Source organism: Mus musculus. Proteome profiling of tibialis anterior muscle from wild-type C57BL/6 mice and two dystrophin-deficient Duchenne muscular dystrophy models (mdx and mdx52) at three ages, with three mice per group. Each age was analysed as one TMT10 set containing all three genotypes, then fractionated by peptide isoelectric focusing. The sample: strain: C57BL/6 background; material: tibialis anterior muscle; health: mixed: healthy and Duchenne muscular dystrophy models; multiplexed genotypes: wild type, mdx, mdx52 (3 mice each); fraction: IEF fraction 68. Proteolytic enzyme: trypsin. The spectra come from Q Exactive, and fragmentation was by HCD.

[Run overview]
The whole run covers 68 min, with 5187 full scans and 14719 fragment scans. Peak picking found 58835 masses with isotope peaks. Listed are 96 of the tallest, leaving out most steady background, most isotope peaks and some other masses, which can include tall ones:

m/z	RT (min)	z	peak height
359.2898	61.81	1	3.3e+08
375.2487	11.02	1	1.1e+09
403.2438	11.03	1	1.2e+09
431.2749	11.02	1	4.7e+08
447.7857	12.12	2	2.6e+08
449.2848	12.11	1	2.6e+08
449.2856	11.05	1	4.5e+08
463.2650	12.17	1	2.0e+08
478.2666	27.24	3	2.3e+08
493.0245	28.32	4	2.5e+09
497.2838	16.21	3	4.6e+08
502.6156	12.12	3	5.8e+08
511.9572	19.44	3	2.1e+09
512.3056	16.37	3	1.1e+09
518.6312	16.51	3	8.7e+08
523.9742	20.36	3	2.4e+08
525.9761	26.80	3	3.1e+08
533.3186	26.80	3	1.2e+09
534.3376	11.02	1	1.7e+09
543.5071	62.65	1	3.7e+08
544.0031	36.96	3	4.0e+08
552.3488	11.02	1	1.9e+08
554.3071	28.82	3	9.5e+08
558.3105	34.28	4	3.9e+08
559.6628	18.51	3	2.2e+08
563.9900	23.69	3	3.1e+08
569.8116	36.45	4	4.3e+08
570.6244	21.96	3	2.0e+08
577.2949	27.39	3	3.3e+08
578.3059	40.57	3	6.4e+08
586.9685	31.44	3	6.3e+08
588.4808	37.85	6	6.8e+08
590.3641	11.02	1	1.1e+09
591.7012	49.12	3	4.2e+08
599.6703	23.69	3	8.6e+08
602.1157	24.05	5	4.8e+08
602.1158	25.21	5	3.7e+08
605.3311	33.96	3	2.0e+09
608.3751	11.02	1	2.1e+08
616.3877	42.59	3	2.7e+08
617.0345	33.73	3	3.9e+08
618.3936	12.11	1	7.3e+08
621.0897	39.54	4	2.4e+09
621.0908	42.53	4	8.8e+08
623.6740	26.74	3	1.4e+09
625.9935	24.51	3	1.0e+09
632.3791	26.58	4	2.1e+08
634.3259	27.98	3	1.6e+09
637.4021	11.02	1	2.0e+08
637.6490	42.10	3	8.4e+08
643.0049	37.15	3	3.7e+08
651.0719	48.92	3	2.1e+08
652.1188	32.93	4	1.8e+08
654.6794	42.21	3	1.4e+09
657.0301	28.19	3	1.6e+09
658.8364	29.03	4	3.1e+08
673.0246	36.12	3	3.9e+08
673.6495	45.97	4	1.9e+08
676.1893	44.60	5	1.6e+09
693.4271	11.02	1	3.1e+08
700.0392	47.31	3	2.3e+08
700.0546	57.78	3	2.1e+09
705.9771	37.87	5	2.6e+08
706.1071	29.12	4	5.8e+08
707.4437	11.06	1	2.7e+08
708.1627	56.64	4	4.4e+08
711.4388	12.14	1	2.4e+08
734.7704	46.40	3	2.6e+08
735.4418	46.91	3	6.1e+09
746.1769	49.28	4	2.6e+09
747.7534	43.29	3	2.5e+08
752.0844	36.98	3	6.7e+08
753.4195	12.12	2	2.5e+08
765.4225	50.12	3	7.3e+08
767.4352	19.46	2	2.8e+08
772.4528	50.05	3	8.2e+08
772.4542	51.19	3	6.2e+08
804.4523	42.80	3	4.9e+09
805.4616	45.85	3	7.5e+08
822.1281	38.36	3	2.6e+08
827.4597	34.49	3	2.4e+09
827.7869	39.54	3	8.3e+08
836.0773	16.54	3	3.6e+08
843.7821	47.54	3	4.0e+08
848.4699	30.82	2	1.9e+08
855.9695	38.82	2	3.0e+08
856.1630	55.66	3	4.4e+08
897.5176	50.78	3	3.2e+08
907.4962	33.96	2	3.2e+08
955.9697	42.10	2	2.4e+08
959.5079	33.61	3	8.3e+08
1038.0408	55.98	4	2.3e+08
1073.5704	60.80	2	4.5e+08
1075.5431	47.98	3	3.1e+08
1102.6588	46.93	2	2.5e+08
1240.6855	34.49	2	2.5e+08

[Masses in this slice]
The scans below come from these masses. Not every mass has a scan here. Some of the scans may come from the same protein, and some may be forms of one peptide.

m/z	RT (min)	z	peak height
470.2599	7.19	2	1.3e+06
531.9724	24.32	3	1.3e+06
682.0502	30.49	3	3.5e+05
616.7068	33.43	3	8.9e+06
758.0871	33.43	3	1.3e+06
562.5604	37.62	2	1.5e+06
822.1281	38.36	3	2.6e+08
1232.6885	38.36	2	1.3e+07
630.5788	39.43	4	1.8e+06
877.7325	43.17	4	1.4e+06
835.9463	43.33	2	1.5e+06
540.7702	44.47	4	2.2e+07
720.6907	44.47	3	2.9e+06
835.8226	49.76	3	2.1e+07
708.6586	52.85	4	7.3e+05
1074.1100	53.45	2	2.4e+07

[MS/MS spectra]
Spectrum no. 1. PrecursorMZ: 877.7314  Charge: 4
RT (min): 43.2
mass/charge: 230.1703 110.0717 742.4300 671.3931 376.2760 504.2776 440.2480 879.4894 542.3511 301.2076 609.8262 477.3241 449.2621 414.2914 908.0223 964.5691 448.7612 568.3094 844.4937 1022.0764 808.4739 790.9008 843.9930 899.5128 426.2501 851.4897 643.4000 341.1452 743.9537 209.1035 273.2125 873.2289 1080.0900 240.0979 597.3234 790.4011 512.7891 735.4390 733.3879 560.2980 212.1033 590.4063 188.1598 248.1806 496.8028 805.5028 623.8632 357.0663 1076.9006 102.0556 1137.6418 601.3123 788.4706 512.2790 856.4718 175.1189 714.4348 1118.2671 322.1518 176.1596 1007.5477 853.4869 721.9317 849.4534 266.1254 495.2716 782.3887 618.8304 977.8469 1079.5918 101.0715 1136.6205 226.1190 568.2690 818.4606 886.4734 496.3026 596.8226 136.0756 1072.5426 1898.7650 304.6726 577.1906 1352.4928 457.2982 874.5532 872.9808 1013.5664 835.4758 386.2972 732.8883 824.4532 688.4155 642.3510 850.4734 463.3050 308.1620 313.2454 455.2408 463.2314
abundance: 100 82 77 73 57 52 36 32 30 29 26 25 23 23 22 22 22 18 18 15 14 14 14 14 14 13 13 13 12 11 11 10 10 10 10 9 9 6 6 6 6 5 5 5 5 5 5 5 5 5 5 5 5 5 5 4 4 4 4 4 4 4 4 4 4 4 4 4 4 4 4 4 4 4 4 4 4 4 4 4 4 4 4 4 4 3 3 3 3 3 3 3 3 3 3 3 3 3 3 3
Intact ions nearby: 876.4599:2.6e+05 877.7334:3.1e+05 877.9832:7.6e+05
Peaks accounted for: 376.2760 (y1); 477.3241 (y2); 590.4063 (y3); 805.5028 (y5); 844.4937 (y11²⁺); 1080.0900 (y15²⁺); 1136.6205 (y16²⁺); 301.2076 (b1); 414.2914 (b2); 542.3511 (b3); 671.3931 (b4); 742.4300 (b5); 879.4894 (b6); 440.2480 (b6²⁺); 1007.5477 (b7); 504.2776 (b7²⁺); 568.3094 (b8²⁺); 618.8304 (b9²⁺); 732.8883 (b11²⁺); 790.4011 (b12²⁺); 788.4706 (y5-NH3); 735.4390 (y9-H2O²⁺); 835.4758 (y11-H2O²⁺); 899.5128 (y12-H2O²⁺); 1013.5664 (y14-H2O²⁺); 495.2716 (b7-H2O²⁺); 609.8262 (b9-H2O²⁺); 273.2125 (a1); 386.2972 (a2); 643.4000 (a4); 714.4348 (a5); 851.4897 (a6); 873.2289 (precursor-H2O⁴⁺); 209.1035 (internal-AH); 266.1254 (internal-HQ); 101.0715 (imm Q); 102.0556 (imm E); 110.0717 (imm H); 230.1703 (cleaved tag); 733.3879 (b11²⁺ isotope); 790.9008 (b12²⁺ isotope)
Shortlist: {"(+229.16)-ALQEAHQQTLDDLQAEED(-18.01)K(+229.16)VNTLTK(+229.16)": "65%", "(+229.16)-ALQEAHQQTLDDLQAE(-18.01)EDK(+229.16)VNTLTK(+229.16)": "5%", "(+229.16)-ALQEAHQQTLDDLQAEE(-18.01)DK(+229.16)VNTLTK(+229.16)": "5%", "(+229.16)-ALQEAHQQTLDD(-18.01)LQAEEDK(+229.16)VNTLTK(+229.16)": "5%"}
These differ only in where the modification sits.
From: Myosin-4 (Myh4, Q5SX39) (or a close relative)

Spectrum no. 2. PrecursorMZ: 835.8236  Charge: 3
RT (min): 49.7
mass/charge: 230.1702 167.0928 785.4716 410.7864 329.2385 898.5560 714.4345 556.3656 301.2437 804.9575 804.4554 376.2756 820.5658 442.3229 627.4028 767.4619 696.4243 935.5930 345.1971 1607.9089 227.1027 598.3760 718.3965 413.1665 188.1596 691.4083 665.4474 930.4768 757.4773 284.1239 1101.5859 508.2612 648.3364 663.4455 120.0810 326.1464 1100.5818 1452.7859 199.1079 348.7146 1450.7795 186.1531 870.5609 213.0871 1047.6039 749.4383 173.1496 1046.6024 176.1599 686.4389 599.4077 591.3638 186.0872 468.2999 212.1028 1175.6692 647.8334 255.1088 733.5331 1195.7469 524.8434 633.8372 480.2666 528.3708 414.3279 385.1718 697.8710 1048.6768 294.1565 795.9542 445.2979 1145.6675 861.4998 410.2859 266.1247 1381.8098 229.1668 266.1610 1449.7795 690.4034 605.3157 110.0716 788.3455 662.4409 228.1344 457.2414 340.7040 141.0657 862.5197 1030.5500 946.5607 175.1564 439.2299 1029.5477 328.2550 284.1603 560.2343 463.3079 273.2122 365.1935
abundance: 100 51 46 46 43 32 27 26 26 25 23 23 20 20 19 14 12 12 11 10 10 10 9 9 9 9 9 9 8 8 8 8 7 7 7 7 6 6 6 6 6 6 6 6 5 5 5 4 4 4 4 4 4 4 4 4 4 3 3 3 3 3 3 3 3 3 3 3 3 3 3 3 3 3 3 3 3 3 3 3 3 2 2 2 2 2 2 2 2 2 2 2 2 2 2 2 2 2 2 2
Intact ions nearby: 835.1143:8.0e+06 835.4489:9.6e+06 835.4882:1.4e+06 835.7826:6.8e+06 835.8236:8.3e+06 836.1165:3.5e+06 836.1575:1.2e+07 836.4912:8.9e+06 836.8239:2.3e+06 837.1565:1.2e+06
Peaks accounted for: 376.2756 (y1); 733.5331 (y2); 820.5658 (y3); 410.7864 (y3²⁺); 935.5930 (y4); 468.2999 (y4²⁺); 1048.6768 (y5); 524.8434 (y5²⁺); 1195.7469 (y6); 598.3760 (y6²⁺); 1381.8098 (y8); 691.4083 (y8²⁺); 1607.9089 (y10); 804.4554 (y10²⁺); 329.2385 (b1); 442.3229 (b2); 556.3656 (b3); 627.4028 (b4); 714.4345 (b5); 785.4716 (b6); 898.5560 (b7); 696.4243 (b5-H2O); 767.4619 (b6-H2O); 301.2437 (a1); 414.3279 (a2); 528.3708 (a3); 599.4077 (a4); 686.4389 (a5); 757.4773 (a6); 870.5609 (a7); 186.0872 (internal-NA); 199.1079 (internal-PE-CO); 227.1027 (internal-PE); 228.1344 (internal-LN); 284.1239 (internal-PEG); 413.1665 (internal-PEGQ(+0.98)); 445.2979 (internal-SK(+229.16)); 560.2343 (internal-PEGQ(+0.98)F); 120.0810 (imm F); 230.1702 (cleaved tag); 804.9575 (y10²⁺ isotope)
Shortlist: {"(+229.16)-VLNASAIPEGQ(+0.98)FIDSK(+229.16)K(+229.16)": "98%"}
From: Myosin-4 (Myh4, Q5SX39) (or a close relative)

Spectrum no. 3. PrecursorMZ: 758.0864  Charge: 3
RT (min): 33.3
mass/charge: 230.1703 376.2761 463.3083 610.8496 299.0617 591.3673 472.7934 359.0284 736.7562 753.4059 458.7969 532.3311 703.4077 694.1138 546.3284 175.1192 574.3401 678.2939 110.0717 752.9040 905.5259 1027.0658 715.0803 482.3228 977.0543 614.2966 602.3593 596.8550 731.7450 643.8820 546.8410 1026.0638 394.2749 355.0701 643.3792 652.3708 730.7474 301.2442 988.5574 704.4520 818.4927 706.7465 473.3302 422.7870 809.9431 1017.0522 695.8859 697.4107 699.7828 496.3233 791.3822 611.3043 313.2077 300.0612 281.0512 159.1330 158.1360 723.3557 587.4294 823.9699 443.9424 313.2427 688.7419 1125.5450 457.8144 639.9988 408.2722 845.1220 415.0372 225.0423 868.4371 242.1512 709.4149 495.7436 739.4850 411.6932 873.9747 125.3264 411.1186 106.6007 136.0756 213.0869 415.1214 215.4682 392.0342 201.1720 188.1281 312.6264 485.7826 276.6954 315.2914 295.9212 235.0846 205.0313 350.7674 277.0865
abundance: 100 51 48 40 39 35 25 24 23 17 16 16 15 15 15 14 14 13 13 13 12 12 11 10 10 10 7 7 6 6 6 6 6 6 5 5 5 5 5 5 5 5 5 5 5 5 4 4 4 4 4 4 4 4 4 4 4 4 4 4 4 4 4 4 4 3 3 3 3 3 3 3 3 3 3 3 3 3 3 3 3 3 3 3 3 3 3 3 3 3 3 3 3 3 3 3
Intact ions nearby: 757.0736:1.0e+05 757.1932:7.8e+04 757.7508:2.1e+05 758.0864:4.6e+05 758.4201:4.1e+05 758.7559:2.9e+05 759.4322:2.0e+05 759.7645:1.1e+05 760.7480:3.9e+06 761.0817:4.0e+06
Peaks accounted for: 376.2761 (y1); 463.3083 (y2); 591.3673 (y3); 704.4520 (y4); 818.4927 (y5); 905.5259 (y6); 587.4294 (b1); 408.2722 (b2²⁺); 472.7934 (b3²⁺); 546.3284 (b4²⁺); 610.8496 (b5²⁺); 574.3401 (y3-NH3); 988.5574 (y7-CH4SO); 736.7562 (precursor-CH4SO³⁺); 230.1703 (cleaved tag)
Shortlist: {"(+229.16)-K(+229.16)K(+100.02)EFEM(+15.99)SNLQSK(+229.16)": "90%"}
From: Myosin-4 (Myh4, Q5SX39) (or a close relative)

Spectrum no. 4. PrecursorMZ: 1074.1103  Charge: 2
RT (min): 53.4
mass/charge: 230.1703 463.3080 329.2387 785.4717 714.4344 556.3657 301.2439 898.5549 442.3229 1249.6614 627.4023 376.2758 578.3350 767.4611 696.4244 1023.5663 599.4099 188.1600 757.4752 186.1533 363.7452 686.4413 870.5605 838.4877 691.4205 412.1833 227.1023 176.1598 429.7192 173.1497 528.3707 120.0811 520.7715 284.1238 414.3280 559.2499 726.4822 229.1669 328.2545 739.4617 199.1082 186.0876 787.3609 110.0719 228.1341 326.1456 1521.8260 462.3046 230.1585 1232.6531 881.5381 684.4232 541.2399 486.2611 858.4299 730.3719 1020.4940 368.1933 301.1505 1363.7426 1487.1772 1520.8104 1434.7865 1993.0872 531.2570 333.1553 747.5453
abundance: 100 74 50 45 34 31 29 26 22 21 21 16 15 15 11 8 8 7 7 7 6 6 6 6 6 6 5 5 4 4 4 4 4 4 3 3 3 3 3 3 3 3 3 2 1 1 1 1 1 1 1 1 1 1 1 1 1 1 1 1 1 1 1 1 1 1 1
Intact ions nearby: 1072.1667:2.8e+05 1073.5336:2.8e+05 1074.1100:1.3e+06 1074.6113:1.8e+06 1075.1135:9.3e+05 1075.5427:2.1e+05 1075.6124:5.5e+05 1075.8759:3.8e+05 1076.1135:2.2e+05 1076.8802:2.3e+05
Against scan 2, this peptide measures about 358.24 Da lighter. Recurring here: scan 2's b1, b2, b3, b4, b5, b6, b7 and y1. Moved by the same mass: scan 2's y8 to 1023.5663 (y7 here), y10 to 1249.6614 (y9 here).
Peaks accounted for: 376.2758 (y1); 463.3080 (y2); 578.3350 (y3); 691.4205 (y4); 838.4877 (y5); 1023.5663 (y7); 1249.6614 (y9); 1520.8104 (y12); 329.2387 (b1); 442.3229 (b2); 556.3657 (b3); 627.4023 (b4); 714.4344 (b5); 785.4717 (b6); 898.5549 (b7); 696.4244 (b5-H2O); 767.4611 (b6-H2O); 301.2439 (a1); 414.3280 (a2); 528.3707 (a3); 599.4099 (a4); 686.4413 (a5); 757.4752 (a6); 870.5605 (a7); 186.0876 (internal-NA); 199.1082 (internal-PE-CO); 227.1023 (internal-PE); 228.1341 (internal-LN); 284.1238 (internal-PEG); 333.1553 (internal-GQF); 412.1833 (internal-PEGQ); 559.2499 (internal-PEGQF); 120.0811 (imm F); 230.1703 (cleaved tag); 1521.8260 (y12 isotope)
Shortlist: {"(+229.16)-VLNASAIPEGQFIDSK(+229.16)": "99%"}
From: Myosin-4 (Myh4, Q5SX39) (or a close relative)

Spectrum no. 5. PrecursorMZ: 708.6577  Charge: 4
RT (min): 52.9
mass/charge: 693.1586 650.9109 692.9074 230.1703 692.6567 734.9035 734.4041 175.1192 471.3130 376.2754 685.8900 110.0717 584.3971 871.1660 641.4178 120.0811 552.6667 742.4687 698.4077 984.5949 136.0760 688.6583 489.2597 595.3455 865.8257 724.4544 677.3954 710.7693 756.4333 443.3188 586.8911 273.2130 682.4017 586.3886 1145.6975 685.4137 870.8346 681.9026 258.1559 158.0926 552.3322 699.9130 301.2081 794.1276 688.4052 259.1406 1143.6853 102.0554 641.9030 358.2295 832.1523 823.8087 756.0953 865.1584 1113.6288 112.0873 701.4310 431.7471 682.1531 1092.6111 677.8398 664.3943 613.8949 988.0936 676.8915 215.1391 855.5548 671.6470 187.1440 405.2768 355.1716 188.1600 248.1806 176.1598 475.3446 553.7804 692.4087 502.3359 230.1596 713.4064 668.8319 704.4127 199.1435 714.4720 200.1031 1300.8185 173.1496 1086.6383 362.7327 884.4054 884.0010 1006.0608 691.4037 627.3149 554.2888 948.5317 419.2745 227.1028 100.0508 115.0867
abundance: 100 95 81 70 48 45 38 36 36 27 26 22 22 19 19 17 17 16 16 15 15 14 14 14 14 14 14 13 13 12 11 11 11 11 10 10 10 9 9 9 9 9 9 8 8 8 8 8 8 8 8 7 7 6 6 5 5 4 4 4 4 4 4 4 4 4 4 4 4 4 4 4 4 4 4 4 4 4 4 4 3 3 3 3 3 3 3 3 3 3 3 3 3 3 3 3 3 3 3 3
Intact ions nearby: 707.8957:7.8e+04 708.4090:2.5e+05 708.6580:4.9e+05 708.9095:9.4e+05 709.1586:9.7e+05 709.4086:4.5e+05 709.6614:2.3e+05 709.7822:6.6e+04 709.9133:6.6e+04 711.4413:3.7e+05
Peaks accounted for: 175.1192 (y1); 502.3359 (y4); 701.4310 (y6); 586.3886 (y8²⁺); 1300.8185 (y9); 650.9109 (y9²⁺); 301.2081 (b1); 358.2295 (b2); 471.3130 (b3); 584.3971 (b4); 641.4178 (b5); 742.4687 (b6); 855.5548 (b7); 984.5949 (b8); 1113.6288 (b9); 158.0926 (y1-NH3); 258.1559 (y2-H2O); 259.1406 (y2-NH3); 641.9030 (y9-H2O²⁺); 699.9130 (y10-NH3²⁺); 724.4544 (b6-H2O); 1092.6111 (b16-H2O²⁺); 273.2130 (a1); 443.3188 (a3); 714.4720 (a6); 692.6567 (precursor-CH4SO⁴⁺); 102.0554 (imm E); 112.0873 (imm R-NH3); 230.1703 (cleaved tag); 586.8911 (y8²⁺ isotope); 692.9074 (precursor-CH4SO⁴⁺ isotope); 693.1586 (precursor-CH4SO⁴⁺ 2nd isotope)
Shortlist: {"(+229.16)-AGLLGTLEEM(+15.99)RDEK(+229.16)LAQLITR": "99%"}
From: Myosin-4 (Myh4, Q5SX39)

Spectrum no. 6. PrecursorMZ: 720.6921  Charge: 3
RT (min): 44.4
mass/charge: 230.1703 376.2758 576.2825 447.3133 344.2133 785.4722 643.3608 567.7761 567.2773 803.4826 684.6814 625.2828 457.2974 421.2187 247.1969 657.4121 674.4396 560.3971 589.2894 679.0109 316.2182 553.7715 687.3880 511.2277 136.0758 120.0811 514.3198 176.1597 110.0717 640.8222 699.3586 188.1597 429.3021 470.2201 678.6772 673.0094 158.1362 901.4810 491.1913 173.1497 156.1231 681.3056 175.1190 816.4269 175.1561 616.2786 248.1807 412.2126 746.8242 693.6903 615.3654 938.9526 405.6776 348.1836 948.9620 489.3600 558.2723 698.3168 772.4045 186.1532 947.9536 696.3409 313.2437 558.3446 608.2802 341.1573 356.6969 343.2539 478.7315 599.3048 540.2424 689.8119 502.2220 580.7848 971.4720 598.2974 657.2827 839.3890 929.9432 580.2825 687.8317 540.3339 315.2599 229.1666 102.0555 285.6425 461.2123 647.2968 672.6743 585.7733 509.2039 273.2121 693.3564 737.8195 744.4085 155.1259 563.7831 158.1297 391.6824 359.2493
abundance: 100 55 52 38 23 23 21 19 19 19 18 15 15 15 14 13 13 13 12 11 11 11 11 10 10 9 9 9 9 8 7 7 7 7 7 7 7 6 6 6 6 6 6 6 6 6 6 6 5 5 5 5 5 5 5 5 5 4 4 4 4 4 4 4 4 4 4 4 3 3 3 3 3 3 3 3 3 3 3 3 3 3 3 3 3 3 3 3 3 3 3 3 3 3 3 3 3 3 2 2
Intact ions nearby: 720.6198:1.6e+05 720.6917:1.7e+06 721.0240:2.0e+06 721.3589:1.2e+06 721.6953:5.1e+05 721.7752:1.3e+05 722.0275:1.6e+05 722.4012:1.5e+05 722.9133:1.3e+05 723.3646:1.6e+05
Peaks accounted for: 376.2758 (y1); 447.3133 (y2); 560.3971 (y3); 674.4396 (y4); 421.2187 (y5²⁺); 478.7315 (y6²⁺); 563.7831 (y8²⁺); 599.3048 (y9²⁺); 344.2133 (b1); 457.2974 (b2); 558.3446 (b3); 687.3880 (b4); 816.4269 (b5); 359.2493 (y1-NH3); 657.4121 (y4-NH3); 412.2126 (y5-H2O²⁺); 470.2201 (y6-NH3²⁺); 540.3339 (b3-H2O); 316.2182 (a1); 429.3021 (a2); 699.3586 (precursor-CH4SO³⁺); 102.0555 (imm E); 230.1703 (cleaved tag)
Shortlist: {"(+229.16)-NLTEEM(+15.99)AGLDENIAK(+229.16) plus a calcium ion in place of two protons (+37.947 Da), site not determined": "90%"}
From: Myosin-4 (Myh4, Q5SX39) (or a close relative)

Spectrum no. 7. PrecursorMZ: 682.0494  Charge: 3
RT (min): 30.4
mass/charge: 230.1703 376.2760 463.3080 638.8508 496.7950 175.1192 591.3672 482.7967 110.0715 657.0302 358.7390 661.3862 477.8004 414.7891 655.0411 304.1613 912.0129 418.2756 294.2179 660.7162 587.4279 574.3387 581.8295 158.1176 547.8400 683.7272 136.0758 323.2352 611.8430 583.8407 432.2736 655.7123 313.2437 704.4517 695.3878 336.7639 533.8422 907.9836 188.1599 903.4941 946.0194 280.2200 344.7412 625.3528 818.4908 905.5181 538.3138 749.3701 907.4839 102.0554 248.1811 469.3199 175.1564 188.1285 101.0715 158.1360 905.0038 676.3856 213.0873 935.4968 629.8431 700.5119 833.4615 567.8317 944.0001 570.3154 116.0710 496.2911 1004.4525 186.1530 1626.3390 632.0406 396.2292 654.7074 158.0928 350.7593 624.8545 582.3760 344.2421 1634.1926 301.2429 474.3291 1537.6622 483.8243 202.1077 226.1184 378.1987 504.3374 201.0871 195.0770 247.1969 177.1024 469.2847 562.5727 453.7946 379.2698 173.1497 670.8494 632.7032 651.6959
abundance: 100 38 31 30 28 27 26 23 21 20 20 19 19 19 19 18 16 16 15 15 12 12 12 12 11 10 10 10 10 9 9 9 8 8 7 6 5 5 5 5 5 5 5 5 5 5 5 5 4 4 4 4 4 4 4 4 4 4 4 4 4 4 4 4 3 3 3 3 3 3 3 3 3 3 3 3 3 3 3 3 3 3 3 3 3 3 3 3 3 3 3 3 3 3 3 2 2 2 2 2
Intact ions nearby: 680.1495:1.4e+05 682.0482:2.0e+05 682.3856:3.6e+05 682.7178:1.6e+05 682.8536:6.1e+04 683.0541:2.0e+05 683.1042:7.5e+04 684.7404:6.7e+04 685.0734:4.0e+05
Relative to scan 3, this peptide measures about 228.11 Da lighter. Recurring here: that scan's b1, y1, y2, y3, y4, y5 and y6. Shifted by that mass, divided by the ion's charge: that scan's b2²⁺ to 294.2179 (b1²⁺ here), b3²⁺ to 358.7390 (b2²⁺ here), b4²⁺ to 432.2736 (b3²⁺ here), b5²⁺ to 496.7950 (b4²⁺ here).
Peaks accounted for: 376.2760 (y1); 463.3080 (y2); 591.3672 (y3); 704.4517 (y4); 818.4908 (y5); 905.5181 (y6); 587.4279 (b1); 294.2179 (b1²⁺); 358.7390 (b2²⁺); 432.2736 (b3²⁺); 496.7950 (b4²⁺); 570.3154 (b5²⁺); 670.8494 (b7²⁺); 574.3387 (y3-NH3); 660.7162 (precursor-CH4SO³⁺); 101.0715 (imm Q); 102.0554 (imm E); 230.1703 (cleaved tag)
Shortlist: {"(+229.16)-K(+229.16)EFEM(+15.99)SNLQSK(+229.16)": "99%"}
From: Myosin-4 (Myh4, Q5SX39) (or a close relative)

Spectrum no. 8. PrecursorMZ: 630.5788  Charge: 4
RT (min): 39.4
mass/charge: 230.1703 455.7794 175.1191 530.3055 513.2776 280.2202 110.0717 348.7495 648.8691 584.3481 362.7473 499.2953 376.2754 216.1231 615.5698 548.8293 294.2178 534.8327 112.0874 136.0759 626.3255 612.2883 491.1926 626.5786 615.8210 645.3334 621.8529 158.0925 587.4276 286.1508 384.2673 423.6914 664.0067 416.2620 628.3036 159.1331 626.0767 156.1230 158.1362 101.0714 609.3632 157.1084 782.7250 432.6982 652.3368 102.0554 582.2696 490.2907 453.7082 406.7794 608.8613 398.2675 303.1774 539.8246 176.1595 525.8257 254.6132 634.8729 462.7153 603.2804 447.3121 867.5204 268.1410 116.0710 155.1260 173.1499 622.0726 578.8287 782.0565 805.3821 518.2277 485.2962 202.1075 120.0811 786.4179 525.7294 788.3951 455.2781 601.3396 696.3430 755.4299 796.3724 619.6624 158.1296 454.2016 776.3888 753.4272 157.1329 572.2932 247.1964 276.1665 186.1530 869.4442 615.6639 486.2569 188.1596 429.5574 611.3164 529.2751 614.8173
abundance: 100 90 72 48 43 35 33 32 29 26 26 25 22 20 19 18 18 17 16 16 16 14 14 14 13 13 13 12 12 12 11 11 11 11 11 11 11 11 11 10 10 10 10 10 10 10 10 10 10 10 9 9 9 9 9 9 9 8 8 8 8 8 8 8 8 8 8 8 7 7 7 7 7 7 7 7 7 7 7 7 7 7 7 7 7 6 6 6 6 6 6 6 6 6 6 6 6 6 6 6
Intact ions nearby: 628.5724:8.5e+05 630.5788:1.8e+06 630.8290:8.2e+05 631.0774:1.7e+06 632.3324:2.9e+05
Peaks accounted for: 175.1191 (y1); 303.1774 (y2); 416.2620 (y3); 530.3055 (y4); 645.3334 (y5); 612.2883 (y10²⁺); 805.3821 (y14²⁺); 587.4276 (b1); 294.2178 (b1²⁺); 362.7473 (b2²⁺); 398.2675 (b3²⁺); 455.7794 (b4²⁺); 499.2953 (b5²⁺); 548.8293 (b6²⁺); 584.3481 (b7²⁺); 648.8691 (b8²⁺); 664.0067 (b14³⁺); 157.1084 (y1-H2O); 158.0925 (y1-NH3); 286.1508 (y2-NH3); 513.2776 (y4-NH3); 628.3036 (y5-NH3); 869.4442 (y7-NH3); 518.2277 (y8-H2O²⁺); 603.2804 (y10-H2O²⁺); 796.3724 (y14-H2O²⁺); 490.2907 (b5-H2O²⁺); 539.8246 (b6-H2O²⁺); 626.0767 (precursor-H2O⁴⁺); 626.3255 (precursor-NH3⁴⁺); 101.0714 (imm Q); 102.0554 (imm E); 110.0717 (imm H); 112.0874 (imm R-NH3); 230.1703 (cleaved tag); 626.5786 (precursor-NH3⁴⁺ isotope)
Shortlist: {"(+229.16)-K(+229.16)HADSVAELGEQIDNLQR with a calcium ion in place of two protons (+37.947 Da) (unlocalised)": "90%"}
From: Myosin-4 (Myh4, Q5SX39) (or a close relative)

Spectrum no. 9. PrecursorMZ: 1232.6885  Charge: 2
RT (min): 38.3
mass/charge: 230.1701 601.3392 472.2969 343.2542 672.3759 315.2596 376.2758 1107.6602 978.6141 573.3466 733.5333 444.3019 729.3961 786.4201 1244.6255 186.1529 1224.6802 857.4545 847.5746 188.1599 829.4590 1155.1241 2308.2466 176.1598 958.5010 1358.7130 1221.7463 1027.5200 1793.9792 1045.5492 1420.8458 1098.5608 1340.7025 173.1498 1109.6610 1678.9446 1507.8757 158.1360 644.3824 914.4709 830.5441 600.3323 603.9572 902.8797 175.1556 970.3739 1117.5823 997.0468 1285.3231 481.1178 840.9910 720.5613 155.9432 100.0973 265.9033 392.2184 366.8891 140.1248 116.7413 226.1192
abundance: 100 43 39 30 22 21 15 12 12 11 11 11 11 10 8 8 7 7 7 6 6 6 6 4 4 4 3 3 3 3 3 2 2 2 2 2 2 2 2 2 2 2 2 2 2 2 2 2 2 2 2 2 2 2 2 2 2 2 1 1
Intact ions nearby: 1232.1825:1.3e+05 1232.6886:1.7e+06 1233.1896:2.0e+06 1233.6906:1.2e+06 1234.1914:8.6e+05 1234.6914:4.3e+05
Peaks accounted for: 376.2758 (y1); 733.5333 (y2); 847.5746 (y3); 978.6141 (y4); 1107.6602 (y5); 1678.9446 (y11); 997.0468 (y15²⁺); 343.2542 (b1); 472.2969 (b2); 601.3392 (b3); 672.3759 (b4); 729.3961 (b5); 786.4201 (b6); 857.4545 (b7); 958.5010 (b8); 1244.6255 (b11); 830.5441 (y3-NH3); 1027.5200 (b9-H2O); 1098.5608 (b10-H2O); 1340.7025 (b12-NH3); 315.2596 (a1); 444.3019 (a2); 573.3466 (a3); 644.3824 (a4); 829.4590 (a7); 230.1701 (cleaved tag)
Shortlist: {"(+229.16)-LEEAGGATSAQIEMNK(+229.16)K(+229.16)": "99%"}
From: Myosin-4 (Myh4, Q5SX39) (or a close relative)

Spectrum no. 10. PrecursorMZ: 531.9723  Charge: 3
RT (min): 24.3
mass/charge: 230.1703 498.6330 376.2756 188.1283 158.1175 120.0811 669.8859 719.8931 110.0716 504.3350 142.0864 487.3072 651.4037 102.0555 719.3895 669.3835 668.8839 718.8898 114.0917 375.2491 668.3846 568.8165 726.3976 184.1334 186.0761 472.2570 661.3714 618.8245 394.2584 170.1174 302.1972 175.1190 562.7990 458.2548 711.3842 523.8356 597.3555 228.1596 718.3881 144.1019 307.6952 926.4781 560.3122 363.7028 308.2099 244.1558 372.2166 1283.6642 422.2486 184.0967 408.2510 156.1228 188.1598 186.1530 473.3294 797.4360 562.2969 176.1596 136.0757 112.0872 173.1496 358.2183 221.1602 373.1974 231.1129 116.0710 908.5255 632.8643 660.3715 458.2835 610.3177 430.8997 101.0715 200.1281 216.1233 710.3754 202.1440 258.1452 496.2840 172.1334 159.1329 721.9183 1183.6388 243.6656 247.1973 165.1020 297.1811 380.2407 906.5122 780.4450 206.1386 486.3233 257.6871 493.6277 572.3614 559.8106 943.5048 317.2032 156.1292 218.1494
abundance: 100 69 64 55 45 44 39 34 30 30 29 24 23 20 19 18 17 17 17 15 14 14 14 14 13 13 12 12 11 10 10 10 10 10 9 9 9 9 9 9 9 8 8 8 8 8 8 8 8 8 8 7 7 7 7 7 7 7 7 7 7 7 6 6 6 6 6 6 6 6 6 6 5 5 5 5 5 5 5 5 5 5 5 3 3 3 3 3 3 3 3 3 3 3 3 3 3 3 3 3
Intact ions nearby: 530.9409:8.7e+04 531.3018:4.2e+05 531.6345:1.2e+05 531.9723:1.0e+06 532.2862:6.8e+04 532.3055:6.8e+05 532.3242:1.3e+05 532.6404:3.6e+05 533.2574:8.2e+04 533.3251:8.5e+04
Peaks accounted for: 376.2756 (y1); 504.3350 (y2); 651.4037 (y3); 780.4450 (y4); 568.8165 (y7²⁺); 458.2835 (b1); 307.6952 (b2²⁺); 372.2166 (b3²⁺); 943.5048 (b5); 472.2570 (b5²⁺); 486.3233 (y2-H2O); 487.3072 (y2-NH3); 244.1558 (y2-NH3²⁺); 559.8106 (y7-H2O²⁺); 597.3555 (b2-NH3); 726.3976 (b3-NH3); 363.7028 (b3-NH3²⁺); 797.4360 (b4-NH3); 926.4781 (b5-NH3); 101.0715 (imm Q); 102.0555 (imm E); 112.0872 (imm R-NH3); 120.0811 (imm F); 230.1703 (cleaved tag)
Shortlist: {"(+229.16)-K(+100.02)REAEFQK(+229.16)": "90%"}
From: Myosin-4 (Myh4, Q5SX39) (or a close relative)

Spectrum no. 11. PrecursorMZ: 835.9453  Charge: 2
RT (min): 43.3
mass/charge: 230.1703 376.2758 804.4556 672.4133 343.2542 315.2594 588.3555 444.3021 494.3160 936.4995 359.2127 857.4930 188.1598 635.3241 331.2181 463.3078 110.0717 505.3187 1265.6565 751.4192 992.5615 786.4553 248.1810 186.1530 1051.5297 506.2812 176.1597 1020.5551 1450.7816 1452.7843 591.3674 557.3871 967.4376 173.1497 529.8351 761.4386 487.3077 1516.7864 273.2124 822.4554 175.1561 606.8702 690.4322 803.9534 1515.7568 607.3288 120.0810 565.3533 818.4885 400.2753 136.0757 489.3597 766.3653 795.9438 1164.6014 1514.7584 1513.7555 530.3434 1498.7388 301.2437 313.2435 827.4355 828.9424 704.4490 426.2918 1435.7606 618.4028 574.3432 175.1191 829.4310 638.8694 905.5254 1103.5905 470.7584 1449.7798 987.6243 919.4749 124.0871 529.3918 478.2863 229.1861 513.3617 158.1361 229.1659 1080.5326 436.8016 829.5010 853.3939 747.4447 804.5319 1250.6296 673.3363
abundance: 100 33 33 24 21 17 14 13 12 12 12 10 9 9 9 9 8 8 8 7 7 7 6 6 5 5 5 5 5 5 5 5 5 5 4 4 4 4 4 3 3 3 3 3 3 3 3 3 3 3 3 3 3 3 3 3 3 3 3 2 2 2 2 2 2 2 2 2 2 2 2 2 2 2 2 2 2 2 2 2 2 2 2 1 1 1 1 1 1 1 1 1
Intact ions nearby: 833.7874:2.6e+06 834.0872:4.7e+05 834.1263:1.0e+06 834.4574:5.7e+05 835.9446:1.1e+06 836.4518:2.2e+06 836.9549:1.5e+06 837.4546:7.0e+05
Relative to scan 7, this peptide measures about 373.25 Da lighter. The peaks in common include scan 7's y1, y2, y3, y4, y5 and y6.
Peaks accounted for: 376.2758 (y1); 463.3078 (y2); 591.3674 (y3); 704.4490 (y4); 818.4885 (y5); 905.5254 (y6); 359.2127 (b1); 506.2812 (b2); 635.3241 (b3); 766.3653 (b4); 853.3939 (b5); 967.4376 (b6); 1080.5326 (b7); 574.3432 (y3-NH3); 331.2181 (a1); 478.2863 (a2); 607.3288 (a3); 827.4355 (precursor-NH3²⁺); 120.0810 (imm F); 230.1703 (cleaved tag)
Shortlist: {"(+229.16)-EFEMSNLQSK(+229.16)": "99%"}
From: Myosin-4 (Myh4, Q5SX39) (or a close relative)

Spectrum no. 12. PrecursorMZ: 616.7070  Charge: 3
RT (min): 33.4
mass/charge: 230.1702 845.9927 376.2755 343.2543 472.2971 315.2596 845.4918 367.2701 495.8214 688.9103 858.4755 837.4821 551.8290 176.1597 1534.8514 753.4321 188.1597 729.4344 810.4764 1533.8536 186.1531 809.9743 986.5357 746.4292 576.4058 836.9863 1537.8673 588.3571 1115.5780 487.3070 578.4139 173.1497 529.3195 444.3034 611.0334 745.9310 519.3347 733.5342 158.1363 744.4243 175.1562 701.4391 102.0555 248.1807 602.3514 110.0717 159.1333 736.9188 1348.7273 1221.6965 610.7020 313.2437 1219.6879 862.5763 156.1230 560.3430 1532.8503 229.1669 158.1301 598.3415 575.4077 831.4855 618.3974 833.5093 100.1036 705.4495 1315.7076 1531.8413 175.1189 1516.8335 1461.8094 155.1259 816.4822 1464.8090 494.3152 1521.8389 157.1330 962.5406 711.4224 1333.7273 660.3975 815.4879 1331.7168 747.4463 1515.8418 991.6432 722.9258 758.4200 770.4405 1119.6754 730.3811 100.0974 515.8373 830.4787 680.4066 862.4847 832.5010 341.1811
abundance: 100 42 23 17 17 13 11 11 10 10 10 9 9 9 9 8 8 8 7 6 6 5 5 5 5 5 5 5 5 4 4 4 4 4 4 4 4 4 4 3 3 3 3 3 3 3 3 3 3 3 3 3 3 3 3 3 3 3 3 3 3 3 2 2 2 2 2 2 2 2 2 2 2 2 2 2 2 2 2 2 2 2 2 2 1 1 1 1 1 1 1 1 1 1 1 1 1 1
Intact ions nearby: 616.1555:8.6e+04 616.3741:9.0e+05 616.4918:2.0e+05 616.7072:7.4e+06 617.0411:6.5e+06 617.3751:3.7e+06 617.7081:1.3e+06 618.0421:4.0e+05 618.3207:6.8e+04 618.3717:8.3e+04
Peaks accounted for: 376.2755 (y1); 733.5342 (y2); 367.2701 (y2²⁺); 862.5763 (y3); 495.8214 (y4²⁺); 1119.6754 (y5); 560.3430 (y5²⁺); 660.3975 (y7²⁺); 688.9103 (y8²⁺); 753.4321 (y9²⁺); 343.2543 (b1); 472.2971 (b2); 529.3195 (b3); 729.4344 (b5); 858.4755 (b6); 986.5357 (b7); 1115.5780 (b8); 736.9188 (b9²⁺); 487.3070 (y4-NH3²⁺); 551.8290 (y5-NH3²⁺); 744.4243 (y9-H2O²⁺); 598.3415 (b4-H2O); 711.4224 (b5-H2O); 315.2596 (a1); 444.3034 (a2); 701.4391 (a5); 830.4787 (a6); 610.7020 (precursor-H2O³⁺); 611.0334 (precursor-NH3³⁺); 102.0555 (imm E); 230.1702 (cleaved tag)
Shortlist: {"(+229.16)-LEGSLEQEK(+229.16)K(+229.16)": "99%"}
From: Myosin-4 (Myh4, Q5SX39) (or a close relative)

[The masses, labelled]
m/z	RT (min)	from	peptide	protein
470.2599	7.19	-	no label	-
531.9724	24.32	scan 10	(+229.16)-K(+100.02)REAEFQK(+229.16)	Myh4 (or a close relative)
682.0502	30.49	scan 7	(+229.16)-K(+229.16)EFEM(+15.99)SNLQSK(+229.16)	Myh4 (or a close relative)
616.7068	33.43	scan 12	(+229.16)-LEGSLEQEK(+229.16)K(+229.16)	Myh4 (or a close relative)
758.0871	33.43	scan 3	(+229.16)-K(+229.16)K(+100.02)EFEM(+15.99)SNLQSK(+229.16)	Myh4 (or a close relative)
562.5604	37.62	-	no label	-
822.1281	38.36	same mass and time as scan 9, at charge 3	(+229.16)-LEEAGGATSAQIEMNK(+229.16)K(+229.16)	Myh4 (or a close relative)
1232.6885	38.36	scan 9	(+229.16)-LEEAGGATSAQIEMNK(+229.16)K(+229.16)	Myh4 (or a close relative)
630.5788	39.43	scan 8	(+229.16)-K(+229.16)HADSVAELGEQIDNLQR and a calcium ion in place of two protons (+37.947 Da), position not fixed by the fragments	Myh4 (or a close relative)
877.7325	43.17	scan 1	(+229.16)-ALQEAHQQTLDDLQAEED(-18.01)K(+229.16)VNTLTK(+229.16) (site uncertain)	Myh4 (or a close relative)
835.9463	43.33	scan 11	(+229.16)-EFEMSNLQSK(+229.16)	Myh4 (or a close relative)
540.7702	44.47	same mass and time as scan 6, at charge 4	(+229.16)-NLTEEM(+15.99)AGLDENIAK(+229.16) with a calcium ion in place of two protons (+37.947 Da); the site is not settled	Myh4 (or a close relative)
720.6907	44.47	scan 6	(+229.16)-NLTEEM(+15.99)AGLDENIAK(+229.16) with a calcium ion in place of two protons (+37.947 Da) (unlocalised)	Myh4 (or a close relative)
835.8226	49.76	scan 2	(+229.16)-VLNASAIPEGQ(+0.98)FIDSK(+229.16)K(+229.16)	Myh4 (or a close relative)
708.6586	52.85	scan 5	(+229.16)-AGLLGTLEEM(+15.99)RDEK(+229.16)LAQLITR	Myh4
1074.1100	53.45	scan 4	(+229.16)-VLNASAIPEGQFIDSK(+229.16)	Myh4 (or a close relative)

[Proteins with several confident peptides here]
- Scans 1, 2, 3, 4, 5, 6, 7, 8, 9, 10, 11 and 12: 12 peptides of Myosin-4 (Myh4, Q5SX39). These scans cover residues 728-744, 771-791, 981-995, 1002-1026, 1038-1047, 1086-1097, 1154-1177 and 1199-1216 of its 1939 residues. 11 of the peptides could also come from a close relative.